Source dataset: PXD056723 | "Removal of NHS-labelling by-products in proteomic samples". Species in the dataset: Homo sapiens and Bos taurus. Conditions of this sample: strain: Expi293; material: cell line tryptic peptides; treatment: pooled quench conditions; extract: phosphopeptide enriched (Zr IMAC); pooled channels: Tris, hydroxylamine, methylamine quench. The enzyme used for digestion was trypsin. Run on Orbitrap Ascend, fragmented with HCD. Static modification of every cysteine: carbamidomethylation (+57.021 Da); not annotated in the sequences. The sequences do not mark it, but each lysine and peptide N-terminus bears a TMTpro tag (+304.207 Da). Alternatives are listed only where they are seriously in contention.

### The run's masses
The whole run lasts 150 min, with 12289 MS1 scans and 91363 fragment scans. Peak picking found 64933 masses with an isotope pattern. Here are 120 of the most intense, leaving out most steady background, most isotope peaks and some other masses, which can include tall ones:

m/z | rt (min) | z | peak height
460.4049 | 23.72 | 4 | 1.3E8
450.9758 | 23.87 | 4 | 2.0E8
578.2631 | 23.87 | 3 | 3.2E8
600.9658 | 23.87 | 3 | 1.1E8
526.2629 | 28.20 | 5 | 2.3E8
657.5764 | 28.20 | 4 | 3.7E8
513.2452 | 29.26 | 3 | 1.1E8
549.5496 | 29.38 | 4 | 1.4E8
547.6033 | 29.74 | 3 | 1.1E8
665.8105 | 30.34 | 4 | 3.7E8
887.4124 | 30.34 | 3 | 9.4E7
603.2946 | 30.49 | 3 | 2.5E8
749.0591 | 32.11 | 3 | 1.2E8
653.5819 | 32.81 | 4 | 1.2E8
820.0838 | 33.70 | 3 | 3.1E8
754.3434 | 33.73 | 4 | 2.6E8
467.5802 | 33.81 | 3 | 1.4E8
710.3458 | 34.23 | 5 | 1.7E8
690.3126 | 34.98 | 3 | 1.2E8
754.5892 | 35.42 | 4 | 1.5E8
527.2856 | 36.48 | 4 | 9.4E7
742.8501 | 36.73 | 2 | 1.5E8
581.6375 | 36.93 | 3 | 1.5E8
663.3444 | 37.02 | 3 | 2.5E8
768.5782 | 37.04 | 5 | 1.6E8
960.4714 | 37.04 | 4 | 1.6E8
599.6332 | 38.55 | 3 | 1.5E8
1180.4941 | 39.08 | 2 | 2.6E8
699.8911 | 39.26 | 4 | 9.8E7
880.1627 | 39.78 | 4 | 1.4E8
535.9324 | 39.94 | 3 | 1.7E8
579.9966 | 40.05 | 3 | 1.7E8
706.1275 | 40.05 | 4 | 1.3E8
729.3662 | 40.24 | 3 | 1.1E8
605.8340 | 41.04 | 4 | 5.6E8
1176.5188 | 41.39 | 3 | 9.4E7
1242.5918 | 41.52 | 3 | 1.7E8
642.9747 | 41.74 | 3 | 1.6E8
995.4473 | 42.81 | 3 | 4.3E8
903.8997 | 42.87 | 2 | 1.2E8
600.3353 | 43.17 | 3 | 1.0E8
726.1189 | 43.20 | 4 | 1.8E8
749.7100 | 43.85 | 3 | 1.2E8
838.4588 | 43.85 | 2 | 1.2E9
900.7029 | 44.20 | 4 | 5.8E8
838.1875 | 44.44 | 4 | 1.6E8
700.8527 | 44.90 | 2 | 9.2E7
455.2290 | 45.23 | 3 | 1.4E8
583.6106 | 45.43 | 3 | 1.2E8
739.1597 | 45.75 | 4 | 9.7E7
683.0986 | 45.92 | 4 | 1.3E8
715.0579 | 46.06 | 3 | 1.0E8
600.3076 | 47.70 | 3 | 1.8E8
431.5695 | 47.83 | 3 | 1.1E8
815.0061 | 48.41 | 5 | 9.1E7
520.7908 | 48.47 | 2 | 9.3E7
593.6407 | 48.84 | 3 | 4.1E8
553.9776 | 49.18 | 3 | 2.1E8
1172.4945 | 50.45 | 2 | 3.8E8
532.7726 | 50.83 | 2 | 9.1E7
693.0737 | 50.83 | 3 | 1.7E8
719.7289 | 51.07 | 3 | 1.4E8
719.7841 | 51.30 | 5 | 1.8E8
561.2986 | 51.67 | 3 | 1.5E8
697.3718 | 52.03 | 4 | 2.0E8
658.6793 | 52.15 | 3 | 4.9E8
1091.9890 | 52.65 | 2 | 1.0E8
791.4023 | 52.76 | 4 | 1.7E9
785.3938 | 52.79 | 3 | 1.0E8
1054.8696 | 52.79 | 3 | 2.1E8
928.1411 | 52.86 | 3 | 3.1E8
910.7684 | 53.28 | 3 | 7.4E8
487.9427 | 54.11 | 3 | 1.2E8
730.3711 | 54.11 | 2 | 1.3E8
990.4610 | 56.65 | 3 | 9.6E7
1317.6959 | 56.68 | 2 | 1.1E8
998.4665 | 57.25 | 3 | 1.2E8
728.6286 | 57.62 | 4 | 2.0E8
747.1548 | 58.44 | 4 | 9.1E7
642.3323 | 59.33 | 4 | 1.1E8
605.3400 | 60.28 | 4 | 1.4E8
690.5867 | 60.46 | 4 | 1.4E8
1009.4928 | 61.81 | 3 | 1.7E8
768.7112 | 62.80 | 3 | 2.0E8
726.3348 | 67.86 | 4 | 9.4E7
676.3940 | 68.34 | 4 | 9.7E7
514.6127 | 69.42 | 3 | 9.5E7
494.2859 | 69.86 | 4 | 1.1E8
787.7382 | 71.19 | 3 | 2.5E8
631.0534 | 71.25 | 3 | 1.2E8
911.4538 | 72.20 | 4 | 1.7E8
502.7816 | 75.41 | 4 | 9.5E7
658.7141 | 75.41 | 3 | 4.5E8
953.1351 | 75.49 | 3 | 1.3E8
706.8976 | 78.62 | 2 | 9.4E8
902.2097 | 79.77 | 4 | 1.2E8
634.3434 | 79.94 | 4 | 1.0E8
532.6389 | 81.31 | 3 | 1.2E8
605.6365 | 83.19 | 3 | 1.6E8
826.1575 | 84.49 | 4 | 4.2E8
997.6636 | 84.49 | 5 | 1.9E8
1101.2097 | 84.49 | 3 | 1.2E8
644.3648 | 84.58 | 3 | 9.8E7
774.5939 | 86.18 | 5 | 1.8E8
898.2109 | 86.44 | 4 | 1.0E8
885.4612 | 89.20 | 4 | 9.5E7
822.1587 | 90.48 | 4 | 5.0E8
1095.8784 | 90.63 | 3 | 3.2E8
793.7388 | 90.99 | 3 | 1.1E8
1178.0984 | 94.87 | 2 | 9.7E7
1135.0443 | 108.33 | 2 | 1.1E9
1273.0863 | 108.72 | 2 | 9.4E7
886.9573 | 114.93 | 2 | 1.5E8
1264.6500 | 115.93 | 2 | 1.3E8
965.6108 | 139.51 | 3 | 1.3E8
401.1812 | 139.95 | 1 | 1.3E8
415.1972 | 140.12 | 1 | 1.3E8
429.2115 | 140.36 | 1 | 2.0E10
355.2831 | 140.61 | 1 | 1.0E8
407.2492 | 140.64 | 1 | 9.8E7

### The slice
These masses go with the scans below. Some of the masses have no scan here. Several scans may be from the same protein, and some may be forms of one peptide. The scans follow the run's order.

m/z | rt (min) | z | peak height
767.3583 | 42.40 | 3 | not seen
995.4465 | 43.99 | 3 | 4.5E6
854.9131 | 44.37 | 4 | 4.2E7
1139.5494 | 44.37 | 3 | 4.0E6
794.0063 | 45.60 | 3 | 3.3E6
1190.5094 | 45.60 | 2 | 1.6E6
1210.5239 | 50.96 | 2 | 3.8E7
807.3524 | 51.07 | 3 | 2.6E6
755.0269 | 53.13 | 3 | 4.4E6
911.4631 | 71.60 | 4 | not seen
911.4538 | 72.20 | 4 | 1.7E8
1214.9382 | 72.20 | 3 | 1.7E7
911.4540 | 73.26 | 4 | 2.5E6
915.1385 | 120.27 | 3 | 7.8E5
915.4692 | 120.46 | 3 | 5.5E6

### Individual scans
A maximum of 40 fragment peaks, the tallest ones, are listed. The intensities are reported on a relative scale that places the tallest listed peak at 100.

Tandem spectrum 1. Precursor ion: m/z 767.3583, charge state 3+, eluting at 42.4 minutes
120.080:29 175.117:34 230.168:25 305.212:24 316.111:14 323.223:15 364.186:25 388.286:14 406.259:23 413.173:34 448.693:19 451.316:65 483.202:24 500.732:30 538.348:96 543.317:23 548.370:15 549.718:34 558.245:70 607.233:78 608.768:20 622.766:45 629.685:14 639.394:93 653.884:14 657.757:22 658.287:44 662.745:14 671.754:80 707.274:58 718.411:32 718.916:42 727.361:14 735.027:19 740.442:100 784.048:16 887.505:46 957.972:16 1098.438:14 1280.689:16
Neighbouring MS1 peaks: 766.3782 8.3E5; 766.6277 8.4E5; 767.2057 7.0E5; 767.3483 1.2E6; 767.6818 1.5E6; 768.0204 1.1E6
Peptide call: THS[Phospho]DASDDEAFTTSK
P(correct): 0.90
Interpreted peaks: y1 451.32, y2 538.35, y3 639.39, y4 740.44, y5 887.51, b1 406.26, b2 543.32, b4++ 413.17, b5++ 448.69, b7 1098.44, b7++ 549.72, b8++ 607.23, b9++ 671.75, b10++ 707.27, b4-H3PO4 727.36, b4-H3PO4++ 364.19, b6-H2O++ 483.20, b7-H3PO4++ 500.73, b8-H3PO4++ 558.25, b9-H3PO4++ 622.77, b9-H2O++ 662.75, b10-H3PO4++ 658.29, int. DEA 316.11, F immonium 120.08, whole tag 305.21

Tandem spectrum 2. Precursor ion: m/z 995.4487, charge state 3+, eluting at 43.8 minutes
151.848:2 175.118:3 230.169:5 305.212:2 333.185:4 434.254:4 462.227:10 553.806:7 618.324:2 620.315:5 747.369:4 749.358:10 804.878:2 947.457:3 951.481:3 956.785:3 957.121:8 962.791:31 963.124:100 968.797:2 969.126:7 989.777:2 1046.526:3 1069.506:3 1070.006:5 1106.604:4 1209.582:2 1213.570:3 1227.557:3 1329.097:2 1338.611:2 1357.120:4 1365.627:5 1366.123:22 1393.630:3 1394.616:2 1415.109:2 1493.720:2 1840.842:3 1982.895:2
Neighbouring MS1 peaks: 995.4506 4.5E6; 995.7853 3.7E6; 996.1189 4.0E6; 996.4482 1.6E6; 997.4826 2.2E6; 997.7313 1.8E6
Peptide call: EGEEPTVYS[Phospho]DEEEPKDESAR
P(correct): 0.99
Interpreted peaks: y1 175.12, y3 333.19, y4 462.23, y7 1106.60, y7++ 553.81, y8++ 618.32, y10 1493.72, y10++ 747.37, y11++ 804.88, b1 434.25, b3 620.32, b4 749.36, b6 947.46, b7 1046.53, b8 1209.58, y13-H3PO4 1840.84, y16-H3PO4++ 1069.51, b10-H3PO4 1393.63, precursor-H3PO4+++ 962.79, precursor-NH3+++ 989.78, whole tag 305.21, precursor-H3PO4+++ 13C 963.12, y16-H3PO4++ 13C 1070.01

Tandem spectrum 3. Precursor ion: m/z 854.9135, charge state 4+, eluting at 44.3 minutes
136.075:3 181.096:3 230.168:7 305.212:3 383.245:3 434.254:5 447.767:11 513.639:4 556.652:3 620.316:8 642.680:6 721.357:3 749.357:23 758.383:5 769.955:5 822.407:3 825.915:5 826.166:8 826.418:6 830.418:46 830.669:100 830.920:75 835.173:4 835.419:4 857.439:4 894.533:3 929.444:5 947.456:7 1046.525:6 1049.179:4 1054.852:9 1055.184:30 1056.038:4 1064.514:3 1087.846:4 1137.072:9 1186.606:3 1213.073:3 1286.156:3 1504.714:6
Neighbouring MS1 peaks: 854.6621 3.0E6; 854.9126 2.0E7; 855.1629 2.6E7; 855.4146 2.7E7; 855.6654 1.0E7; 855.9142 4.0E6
Against scan 2, this peptide measures about 432.30 Da heavier. Recurring here: scan 2's b1, b3, b4, b6 and b7. Moved by the same mass, divided by the ion's charge: scan 2's y4 to 894.53 (y5 here), y7++ to 769.96 (y8++ here).
Peptide call: EGEEPTVYS[Phospho]DEEEPKDESARK
P(correct): 0.98
Interpreted peaks: y4++ 383.25, y5 894.53, y5++ 447.77, y8++ 769.96, y8+++ 513.64, y9+++ 556.65, y11+++ 642.68, b1 434.25, b3 620.32, b4 749.36, b6 947.46, b7 1046.53, y14-H3PO4++ 1137.07, y15-H3PO4++ 1186.61, b6-H2O 929.44, b16-H3PO4++ 1213.07, precursor-H3PO4++++ 830.42, Y immonium 136.08, whole tag 305.21, precursor-H3PO4++++ 13C 830.67, precursor-H3PO4++++ 13C2 830.92

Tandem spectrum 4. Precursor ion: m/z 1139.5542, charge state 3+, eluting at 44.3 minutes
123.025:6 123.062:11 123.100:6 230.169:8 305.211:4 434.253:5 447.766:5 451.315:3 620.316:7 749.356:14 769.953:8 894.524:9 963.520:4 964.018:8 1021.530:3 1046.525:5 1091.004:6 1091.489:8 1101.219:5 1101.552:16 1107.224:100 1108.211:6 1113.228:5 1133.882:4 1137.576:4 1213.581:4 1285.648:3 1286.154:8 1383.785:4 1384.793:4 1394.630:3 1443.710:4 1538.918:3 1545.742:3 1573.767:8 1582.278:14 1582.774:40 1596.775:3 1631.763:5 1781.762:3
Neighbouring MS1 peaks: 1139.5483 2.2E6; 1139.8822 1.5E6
Same neutral mass as scan 3, at another charge and at about the same time. Recurring here: that scan's b1, b3, b4, b7, y5, y5++ and y8++.
Peptide call: EGEEPTVYS[Phospho]DEEEPKDESARK
P(correct): 0.75
Next best: EGEEPTVY[Phospho]SDEEEPKDESARK, 0.10; something else, 0.15
Too few site-determining ions to place the modification firmly.
Interpreted peaks (first sequence): y1 451.32, y5 894.52, y5++ 447.77, y8++ 769.95, y11++ 963.52, b1 434.25, b3 620.32, b4 749.36, b7 1046.53, y17-H3PO4++ 1285.65, precursor-NH3+++ 1133.88, whole tag 305.21, y11++ 13C 964.02, y17-H3PO4++ 13C 1286.15

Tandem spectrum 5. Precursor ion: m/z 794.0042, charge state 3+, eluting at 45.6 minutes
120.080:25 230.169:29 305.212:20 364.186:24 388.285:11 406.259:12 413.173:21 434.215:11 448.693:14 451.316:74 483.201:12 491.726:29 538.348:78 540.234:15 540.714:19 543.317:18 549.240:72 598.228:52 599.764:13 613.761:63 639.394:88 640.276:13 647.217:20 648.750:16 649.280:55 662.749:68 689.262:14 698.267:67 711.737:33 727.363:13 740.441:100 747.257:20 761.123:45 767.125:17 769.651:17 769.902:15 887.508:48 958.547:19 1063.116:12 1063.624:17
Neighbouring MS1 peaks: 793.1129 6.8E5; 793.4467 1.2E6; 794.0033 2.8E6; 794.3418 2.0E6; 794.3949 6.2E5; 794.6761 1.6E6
Against scan 1, this peptide measures about 79.94 Da heavier. The peaks in common include scan 1's b2, b4++, b5++, y1, y2, y3, y4 and y5. Shifted by that mass, divided by the ion's charge: scan 1's b8++ to 647.22, b9++ to 711.74, b10++ to 747.26.
Peptide call: THS[Phospho]DAS[Phospho]DDEAFTTSK
P(correct): 0.99
Interpreted peaks: y1 451.32, y2 538.35, y3 639.39, y4 740.44, y5 887.51, y6 958.55, b1 406.26, b2 543.32, b4++ 413.17, b5++ 448.69, b8++ 647.22, b9++ 711.74, b10++ 747.26, b4-H3PO4 727.36, b4-H3PO4++ 364.19, b6-H3PO4++ 483.20, b7-H3PO4++ 540.71, b8-H3PO4++ 598.23, b9-H3PO4++ 662.75, b10-H3PO4++ 698.27, F immonium 120.08, whole tag 305.21

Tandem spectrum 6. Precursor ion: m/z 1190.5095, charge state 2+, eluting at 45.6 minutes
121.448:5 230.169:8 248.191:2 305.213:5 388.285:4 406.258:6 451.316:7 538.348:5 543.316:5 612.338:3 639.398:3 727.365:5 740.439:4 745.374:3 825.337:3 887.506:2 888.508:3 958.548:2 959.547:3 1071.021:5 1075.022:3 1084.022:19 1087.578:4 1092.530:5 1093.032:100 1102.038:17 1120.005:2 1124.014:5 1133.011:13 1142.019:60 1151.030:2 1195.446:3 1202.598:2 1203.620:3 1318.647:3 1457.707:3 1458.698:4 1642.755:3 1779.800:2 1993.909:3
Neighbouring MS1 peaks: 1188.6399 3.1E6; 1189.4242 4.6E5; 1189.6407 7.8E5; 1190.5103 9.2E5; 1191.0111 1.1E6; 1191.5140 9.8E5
Same neutral mass as scan 5, at another charge and at about the same time. Recurring here: scan 5's b1, b2, y1, y2, y3, y4, y5 and y6.
Peptide call: THS[Phospho]DAS[Phospho]DDEAFTTSK
P(correct): 0.99
Interpreted peaks: y1 451.32, y2 538.35, y3 639.40, y4 740.44, y5 887.51, y6 958.55, y7 1087.58, y8 1202.60, b1 406.26, b2 543.32, b4 825.34, y11-H3PO4 1457.71, b3-H3PO4 612.34, b4-H3PO4 727.37, b8-H3PO4 1195.45, whole tag 305.21, y11-H3PO4 13C 1458.70

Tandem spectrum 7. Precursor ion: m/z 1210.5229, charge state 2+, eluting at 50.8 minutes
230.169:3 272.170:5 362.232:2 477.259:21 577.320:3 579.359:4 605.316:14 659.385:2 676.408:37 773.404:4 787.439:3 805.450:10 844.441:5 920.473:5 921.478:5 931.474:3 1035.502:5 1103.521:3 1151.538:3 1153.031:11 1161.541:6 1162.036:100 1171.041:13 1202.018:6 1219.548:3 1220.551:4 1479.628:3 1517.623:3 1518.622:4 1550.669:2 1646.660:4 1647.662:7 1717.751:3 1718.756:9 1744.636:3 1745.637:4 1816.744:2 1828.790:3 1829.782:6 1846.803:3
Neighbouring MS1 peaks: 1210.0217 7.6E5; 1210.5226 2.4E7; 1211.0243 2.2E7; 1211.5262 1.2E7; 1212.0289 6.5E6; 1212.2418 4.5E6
Peptide call: GDQPAASGDS[Phospho]DDDEPPPLPR
P(correct): 0.99
Interpreted peaks: y2 272.17, y5 579.36, y6 676.41, y7 805.45, y8 920.47, y9 1035.50, b1 362.23, b2 477.26, b3 605.32, b5 773.40, b6 844.44, b7 931.47, b9 1103.52, b14 1744.64, y6-NH3 659.39, y7-H2O 787.44, y11-H3PO4 1219.55, y17-H3PO4 1717.75, b13-H3PO4 1517.62, b14-H3PO4 1646.66, a3 577.32, precursor-H3PO4++ 1161.54, precursor-NH3++ 1202.02, y8 13C 921.48, y11-H3PO4 13C 1220.55, b13-H3PO4 13C 1518.62, b14-H3PO4 13C 1647.66, b14 13C 1745.64

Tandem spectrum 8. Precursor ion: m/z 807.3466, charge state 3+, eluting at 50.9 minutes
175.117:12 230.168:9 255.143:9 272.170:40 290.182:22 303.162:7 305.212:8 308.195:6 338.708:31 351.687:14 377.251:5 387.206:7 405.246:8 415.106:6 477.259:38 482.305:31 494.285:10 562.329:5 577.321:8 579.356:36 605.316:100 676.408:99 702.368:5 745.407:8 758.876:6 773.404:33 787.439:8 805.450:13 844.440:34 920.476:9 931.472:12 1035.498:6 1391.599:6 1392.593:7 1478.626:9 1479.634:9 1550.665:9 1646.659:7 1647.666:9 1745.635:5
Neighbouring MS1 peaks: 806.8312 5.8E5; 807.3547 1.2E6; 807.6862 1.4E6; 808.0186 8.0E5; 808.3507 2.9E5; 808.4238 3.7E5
The same neutral mass as scan 7, in a different charge state and at about the same time. The peaks in common include that scan's b6, b7, y2, y5, y6, y7, y8 and y9.
Peptide call: GDQPAASGDS[Phospho]DDDEPPPLPR
P(correct): 0.95
Interpreted peaks: y1 175.12, y2 272.17, y4 482.31, y5 579.36, y5++ 290.18, y6 676.41, y6++ 338.71, y7 805.45, y8 920.48, y9 1035.50, b2 477.26, b3 605.32, b4 702.37, b5 773.40, b6 844.44, b7 931.47, y2-NH3 255.14, y5-NH3 562.33, y7-H2O 787.44, y13-H3PO4 1391.60, y14-H3PO4 1478.63, b14-H3PO4 1646.66, a3 577.32, a5 745.41, int. PPL 308.20, int. PPPL 405.25, whole tag 305.21, y13-H3PO4 13C 1392.59, y14-H3PO4 13C 1479.63, b14-H3PO4 13C 1647.67

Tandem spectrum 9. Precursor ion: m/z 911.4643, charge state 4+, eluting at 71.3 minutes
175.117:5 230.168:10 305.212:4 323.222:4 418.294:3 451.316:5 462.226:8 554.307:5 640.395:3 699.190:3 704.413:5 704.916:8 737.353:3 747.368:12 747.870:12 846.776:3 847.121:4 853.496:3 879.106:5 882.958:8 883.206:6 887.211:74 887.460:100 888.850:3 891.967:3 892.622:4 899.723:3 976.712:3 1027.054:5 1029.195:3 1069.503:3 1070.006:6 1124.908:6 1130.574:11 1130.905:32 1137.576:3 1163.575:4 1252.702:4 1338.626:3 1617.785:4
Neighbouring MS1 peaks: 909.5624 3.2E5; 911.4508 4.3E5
Peptide call: LLKEGEEPTVYS[Phospho]DEEEPKDESAR
P(correct): 0.40
Next best: LLKEGEEPT[Phospho]VYSDEEEPKDESAR, 0.15; LLKEGEEPTVY[Phospho]SDEEEPKDESAR, 0.05; something else, 0.40
Too few site-determining ions to place the modification firmly.
Interpreted peaks (first sequence): y1 175.12, y4 462.23, y10++ 747.37, b1 418.29, b7++ 704.41, y16-H3PO4++ 1069.50, whole tag 305.21, b7++ 13C 704.92, y10++ 13C 747.87, y16-H3PO4++ 13C 1070.01

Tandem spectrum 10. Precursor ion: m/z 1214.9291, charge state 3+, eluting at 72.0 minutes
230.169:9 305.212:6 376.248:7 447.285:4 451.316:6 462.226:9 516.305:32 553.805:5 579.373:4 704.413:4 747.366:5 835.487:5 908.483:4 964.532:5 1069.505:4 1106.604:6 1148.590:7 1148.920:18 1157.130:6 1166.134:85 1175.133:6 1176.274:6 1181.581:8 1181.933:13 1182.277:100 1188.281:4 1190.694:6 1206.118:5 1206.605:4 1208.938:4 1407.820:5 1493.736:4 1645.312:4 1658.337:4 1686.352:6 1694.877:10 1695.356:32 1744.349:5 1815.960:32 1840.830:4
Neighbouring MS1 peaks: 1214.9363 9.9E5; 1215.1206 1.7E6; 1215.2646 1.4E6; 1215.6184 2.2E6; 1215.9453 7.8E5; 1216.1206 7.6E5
Relative to scan 2, this peptide measures about 658.44 Da heavier. Recurring here: that scan's y4, y7, y7++, y10 and y10++. Moved by the same mass: scan 2's b4 to 1407.82 (b7 here).
Peptide call: LLKEGEEPTVYS[Phospho]DEEEPKDESAR
P(correct): 0.50
Next best: LLKEGEEPT[Phospho]VYSDEEEPKDESAR, 0.05; something else, 0.45
Too few site-determining ions to place the modification firmly.
Interpreted peaks (first sequence): y4 462.23, y7 1106.60, y7++ 553.81, y10 1493.74, y10++ 747.37, b7 1407.82, b7++ 704.41, y13-H3PO4 1840.83, y16-H3PO4++ 1069.51, precursor-H3PO4+++ 1182.28, precursor-H2O+++ 1208.94, whole tag 305.21

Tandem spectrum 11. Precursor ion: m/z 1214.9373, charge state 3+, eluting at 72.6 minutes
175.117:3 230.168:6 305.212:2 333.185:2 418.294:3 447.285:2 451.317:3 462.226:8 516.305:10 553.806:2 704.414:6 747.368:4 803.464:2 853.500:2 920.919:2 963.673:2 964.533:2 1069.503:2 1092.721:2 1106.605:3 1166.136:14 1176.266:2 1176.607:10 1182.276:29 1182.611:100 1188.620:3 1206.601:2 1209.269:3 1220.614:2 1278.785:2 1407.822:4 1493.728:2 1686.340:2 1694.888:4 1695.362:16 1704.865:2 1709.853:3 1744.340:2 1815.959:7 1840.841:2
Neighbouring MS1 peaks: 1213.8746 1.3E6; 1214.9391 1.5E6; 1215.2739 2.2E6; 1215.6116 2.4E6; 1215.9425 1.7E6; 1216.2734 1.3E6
Relative to scan 2, the neutral mass is about 658.47 Da heavier. The peaks in common include scan 2's y1, y3, y4, y7, y7++, y10 and y10++. Moved by the same mass: that scan's b1 to 1092.72 (b4 here), b3 to 1278.79 (b6 here), b4 to 1407.82 (b7 here).
Peptide call: LLKEGEEPTVYS[Phospho]DEEEPKDESAR
P(correct): 0.99
Interpreted peaks: y1 175.12, y3 333.19, y4 462.23, y7 1106.61, y7++ 553.81, y10 1493.73, y10++ 747.37, b1 418.29, b3 963.67, b4 1092.72, b6 1278.79, b7 1407.82, b7++ 704.41, b9++ 803.46, y13-H3PO4 1840.84, y13-H3PO4++ 920.92, y16-H3PO4++ 1069.50, precursor-H3PO4+++ 1182.28, precursor-NH3+++ 1209.27, whole tag 305.21, precursor-H3PO4+++ 13C 1182.61

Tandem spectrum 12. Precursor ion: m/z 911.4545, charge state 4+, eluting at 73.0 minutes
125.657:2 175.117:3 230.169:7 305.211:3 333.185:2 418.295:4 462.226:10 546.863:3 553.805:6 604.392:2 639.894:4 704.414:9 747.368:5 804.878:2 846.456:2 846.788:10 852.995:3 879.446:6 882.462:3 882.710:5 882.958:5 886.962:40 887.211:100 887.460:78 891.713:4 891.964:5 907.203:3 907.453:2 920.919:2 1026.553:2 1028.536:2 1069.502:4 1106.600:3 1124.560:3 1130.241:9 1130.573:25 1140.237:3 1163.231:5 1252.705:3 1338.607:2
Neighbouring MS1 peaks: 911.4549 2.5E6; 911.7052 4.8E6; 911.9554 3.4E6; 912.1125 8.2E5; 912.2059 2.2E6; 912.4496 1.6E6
Same neutral mass as scan 11, at another charge and at about the same time. The peaks in common include that scan's b1, b7++, y1, y3, y4, y7, y7++ and y10++.
Peptide call: LLKEGEEPTVYS[Phospho]DEEEPKDESAR
P(correct): 0.95
Interpreted peaks: y1 175.12, y3 333.19, y4 462.23, y7 1106.60, y7++ 553.81, y10++ 747.37, y11++ 804.88, b1 418.30, b4++ 546.86, b6++ 639.89, b7++ 704.41, b10++ 853.00, y13-H3PO4++ 920.92, y16-H3PO4++ 1069.50, b13-H3PO4++ 1026.55, precursor-H3PO4++++ 886.96, precursor-NH3++++ 907.20, whole tag 305.21, precursor-H3PO4++++ 13C 887.21, precursor-H3PO4++++ 13C2 887.46, precursor-NH3++++ 13C 907.45

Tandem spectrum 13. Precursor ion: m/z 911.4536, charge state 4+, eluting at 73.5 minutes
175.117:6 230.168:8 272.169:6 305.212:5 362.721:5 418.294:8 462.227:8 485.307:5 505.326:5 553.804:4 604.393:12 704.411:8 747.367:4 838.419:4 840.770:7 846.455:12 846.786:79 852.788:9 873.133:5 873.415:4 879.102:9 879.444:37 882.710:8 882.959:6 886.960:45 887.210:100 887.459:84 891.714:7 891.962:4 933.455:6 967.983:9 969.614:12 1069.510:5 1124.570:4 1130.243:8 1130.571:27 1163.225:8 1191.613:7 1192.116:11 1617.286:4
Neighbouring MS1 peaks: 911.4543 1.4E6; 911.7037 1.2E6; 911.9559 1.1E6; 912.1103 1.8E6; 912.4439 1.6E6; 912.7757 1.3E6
Peptide call: LLKEGEEPTVYS[Phospho]DEEEPKDESAR
P(correct): 0.35
Next best: LLKEGEEPTVY[Phospho]SDEEEPKDESAR, 0.35; LLKEGEEPT[Phospho]VYSDEEEPKDESAR, 0.20
Too few site-determining ions to place the modification firmly.
Interpreted peaks (first sequence): y1 175.12, y4 462.23, y7++ 553.80, y10++ 747.37, b1 418.29, b7++ 704.41, y16-H3PO4++ 1069.51, precursor-H3PO4++++ 886.96, whole tag 305.21, precursor-H3PO4++++ 13C 887.21, precursor-H3PO4++++ 13C2 887.46

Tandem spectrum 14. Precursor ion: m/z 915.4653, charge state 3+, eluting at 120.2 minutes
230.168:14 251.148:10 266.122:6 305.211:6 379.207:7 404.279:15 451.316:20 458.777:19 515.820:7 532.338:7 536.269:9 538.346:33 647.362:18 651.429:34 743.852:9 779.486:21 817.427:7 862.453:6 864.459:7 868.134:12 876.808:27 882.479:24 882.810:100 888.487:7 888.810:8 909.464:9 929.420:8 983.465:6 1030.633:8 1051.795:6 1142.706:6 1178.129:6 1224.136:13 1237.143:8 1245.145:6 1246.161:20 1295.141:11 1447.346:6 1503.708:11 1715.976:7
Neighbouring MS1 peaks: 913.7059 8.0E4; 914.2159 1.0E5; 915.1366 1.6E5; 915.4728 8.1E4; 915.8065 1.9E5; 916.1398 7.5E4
Peptide call: VQDTS[Phospho]NTGLGEDIIHQLSK picked at isotope +1
P(correct): 0.60
Next best: VQDT[Phospho]SNTGLGEDIIHQLSK picked at isotope +1, 0.20; VQDTSNT[Phospho]GLGEDIIHQLSK picked at isotope +1, 0.20
Too few site-determining ions to place the modification firmly.
Interpreted peaks (first sequence): y1 451.32, y2 538.35, y3 651.43, y4 779.49, y5++ 458.78, y7 1142.71, b1 404.28, b2 532.34, b3 647.36, b5-H3PO4 817.43, b12-H3PO4 1503.71, precursor-H3PO4+++ 882.48, precursor-NH3+++ 909.46, int. IHQ 379.21, whole tag 305.21, precursor-H3PO4+++ 13C 882.81

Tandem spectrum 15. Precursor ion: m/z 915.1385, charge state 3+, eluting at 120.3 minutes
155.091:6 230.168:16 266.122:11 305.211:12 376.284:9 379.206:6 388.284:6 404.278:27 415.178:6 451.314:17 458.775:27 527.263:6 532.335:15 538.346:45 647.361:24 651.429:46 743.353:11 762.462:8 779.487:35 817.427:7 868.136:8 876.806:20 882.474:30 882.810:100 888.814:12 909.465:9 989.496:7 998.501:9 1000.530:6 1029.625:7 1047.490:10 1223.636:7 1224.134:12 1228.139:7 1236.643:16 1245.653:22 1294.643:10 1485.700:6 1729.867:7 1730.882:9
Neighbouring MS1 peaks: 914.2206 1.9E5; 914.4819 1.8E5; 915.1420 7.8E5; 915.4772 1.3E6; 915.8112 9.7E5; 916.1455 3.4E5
Peptide call: VQDTS[Phospho]NTGLGEDIIHQLSK
P(correct): 0.60
Next best: VQDTSNT[Phospho]GLGEDIIHQLSK, 0.20; VQDT[Phospho]SNTGLGEDIIHQLSK, 0.15
Too few site-determining ions to place the modification firmly.
Interpreted peaks (first sequence): y1 451.31, y2 538.35, y3 651.43, y4 779.49, y5++ 458.78, y6 1029.63, y15++ 998.50, b1 404.28, b2 532.34, b3 647.36, y4-NH3 762.46, y15-H2O++ 989.50, b5-H3PO4 817.43, b14-H3PO4 1729.87, a1 376.28, precursor-H3PO4+++ 882.47, precursor-NH3+++ 909.47, int. HQ 266.12, int. IHQ 379.21, int. LGED 415.18, whole tag 305.21, b14-H3PO4 13C 1730.88

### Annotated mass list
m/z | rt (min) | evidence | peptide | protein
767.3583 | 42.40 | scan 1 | THS[Phospho]DASDDEAFTTSK | ARHGAP5
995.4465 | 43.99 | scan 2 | EGEEPTVYS[Phospho]DEEEPKDESAR | PGRMC1
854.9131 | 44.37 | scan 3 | EGEEPTVYS[Phospho]DEEEPKDESARK | PGRMC1
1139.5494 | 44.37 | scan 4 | EGEEPTVYS[Phospho]DEEEPKDESARK (site uncertain) | PGRMC1
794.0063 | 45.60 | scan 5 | THS[Phospho]DAS[Phospho]DDEAFTTSK | ARHGAP5
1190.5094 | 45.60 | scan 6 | THS[Phospho]DAS[Phospho]DDEAFTTSK | ARHGAP5
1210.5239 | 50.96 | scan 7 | GDQPAASGDS[Phospho]DDDEPPPLPR | PGRMC1
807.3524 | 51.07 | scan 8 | GDQPAASGDS[Phospho]DDDEPPPLPR | PGRMC1
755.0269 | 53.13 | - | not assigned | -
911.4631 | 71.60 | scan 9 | LLKEGEEPTVYS[Phospho]DEEEPKDESAR (only a guess) | PGRMC1, if the peptide is right
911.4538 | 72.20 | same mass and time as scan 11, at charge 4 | LLKEGEEPTVYS[Phospho]DEEEPKDESAR | PGRMC1
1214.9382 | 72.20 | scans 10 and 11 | LLKEGEEPTVYS[Phospho]DEEEPKDESAR | PGRMC1
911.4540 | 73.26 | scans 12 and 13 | LLKEGEEPTVYS[Phospho]DEEEPKDESAR | PGRMC1
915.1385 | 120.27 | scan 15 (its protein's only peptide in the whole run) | VQDTS[Phospho]NTGLGEDIIHQLSK (site uncertain) | WDR75 (rests on one peptide)
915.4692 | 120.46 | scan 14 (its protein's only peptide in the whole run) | VQDTS[Phospho]NTGLGEDIIHQLSK picked at isotope +1 (site uncertain) | WDR75 (rests on one peptide)

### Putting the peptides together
- Scans 2, 3, 4, 7, 8, 11, 12 and 13: 4 peptides of Membrane-associated progesterone receptor component 1 (PGRMC1, O00264). These scans cover residues 48-67 and 170-193 of its 195 residues. Scans 9 and 10 may belong here too.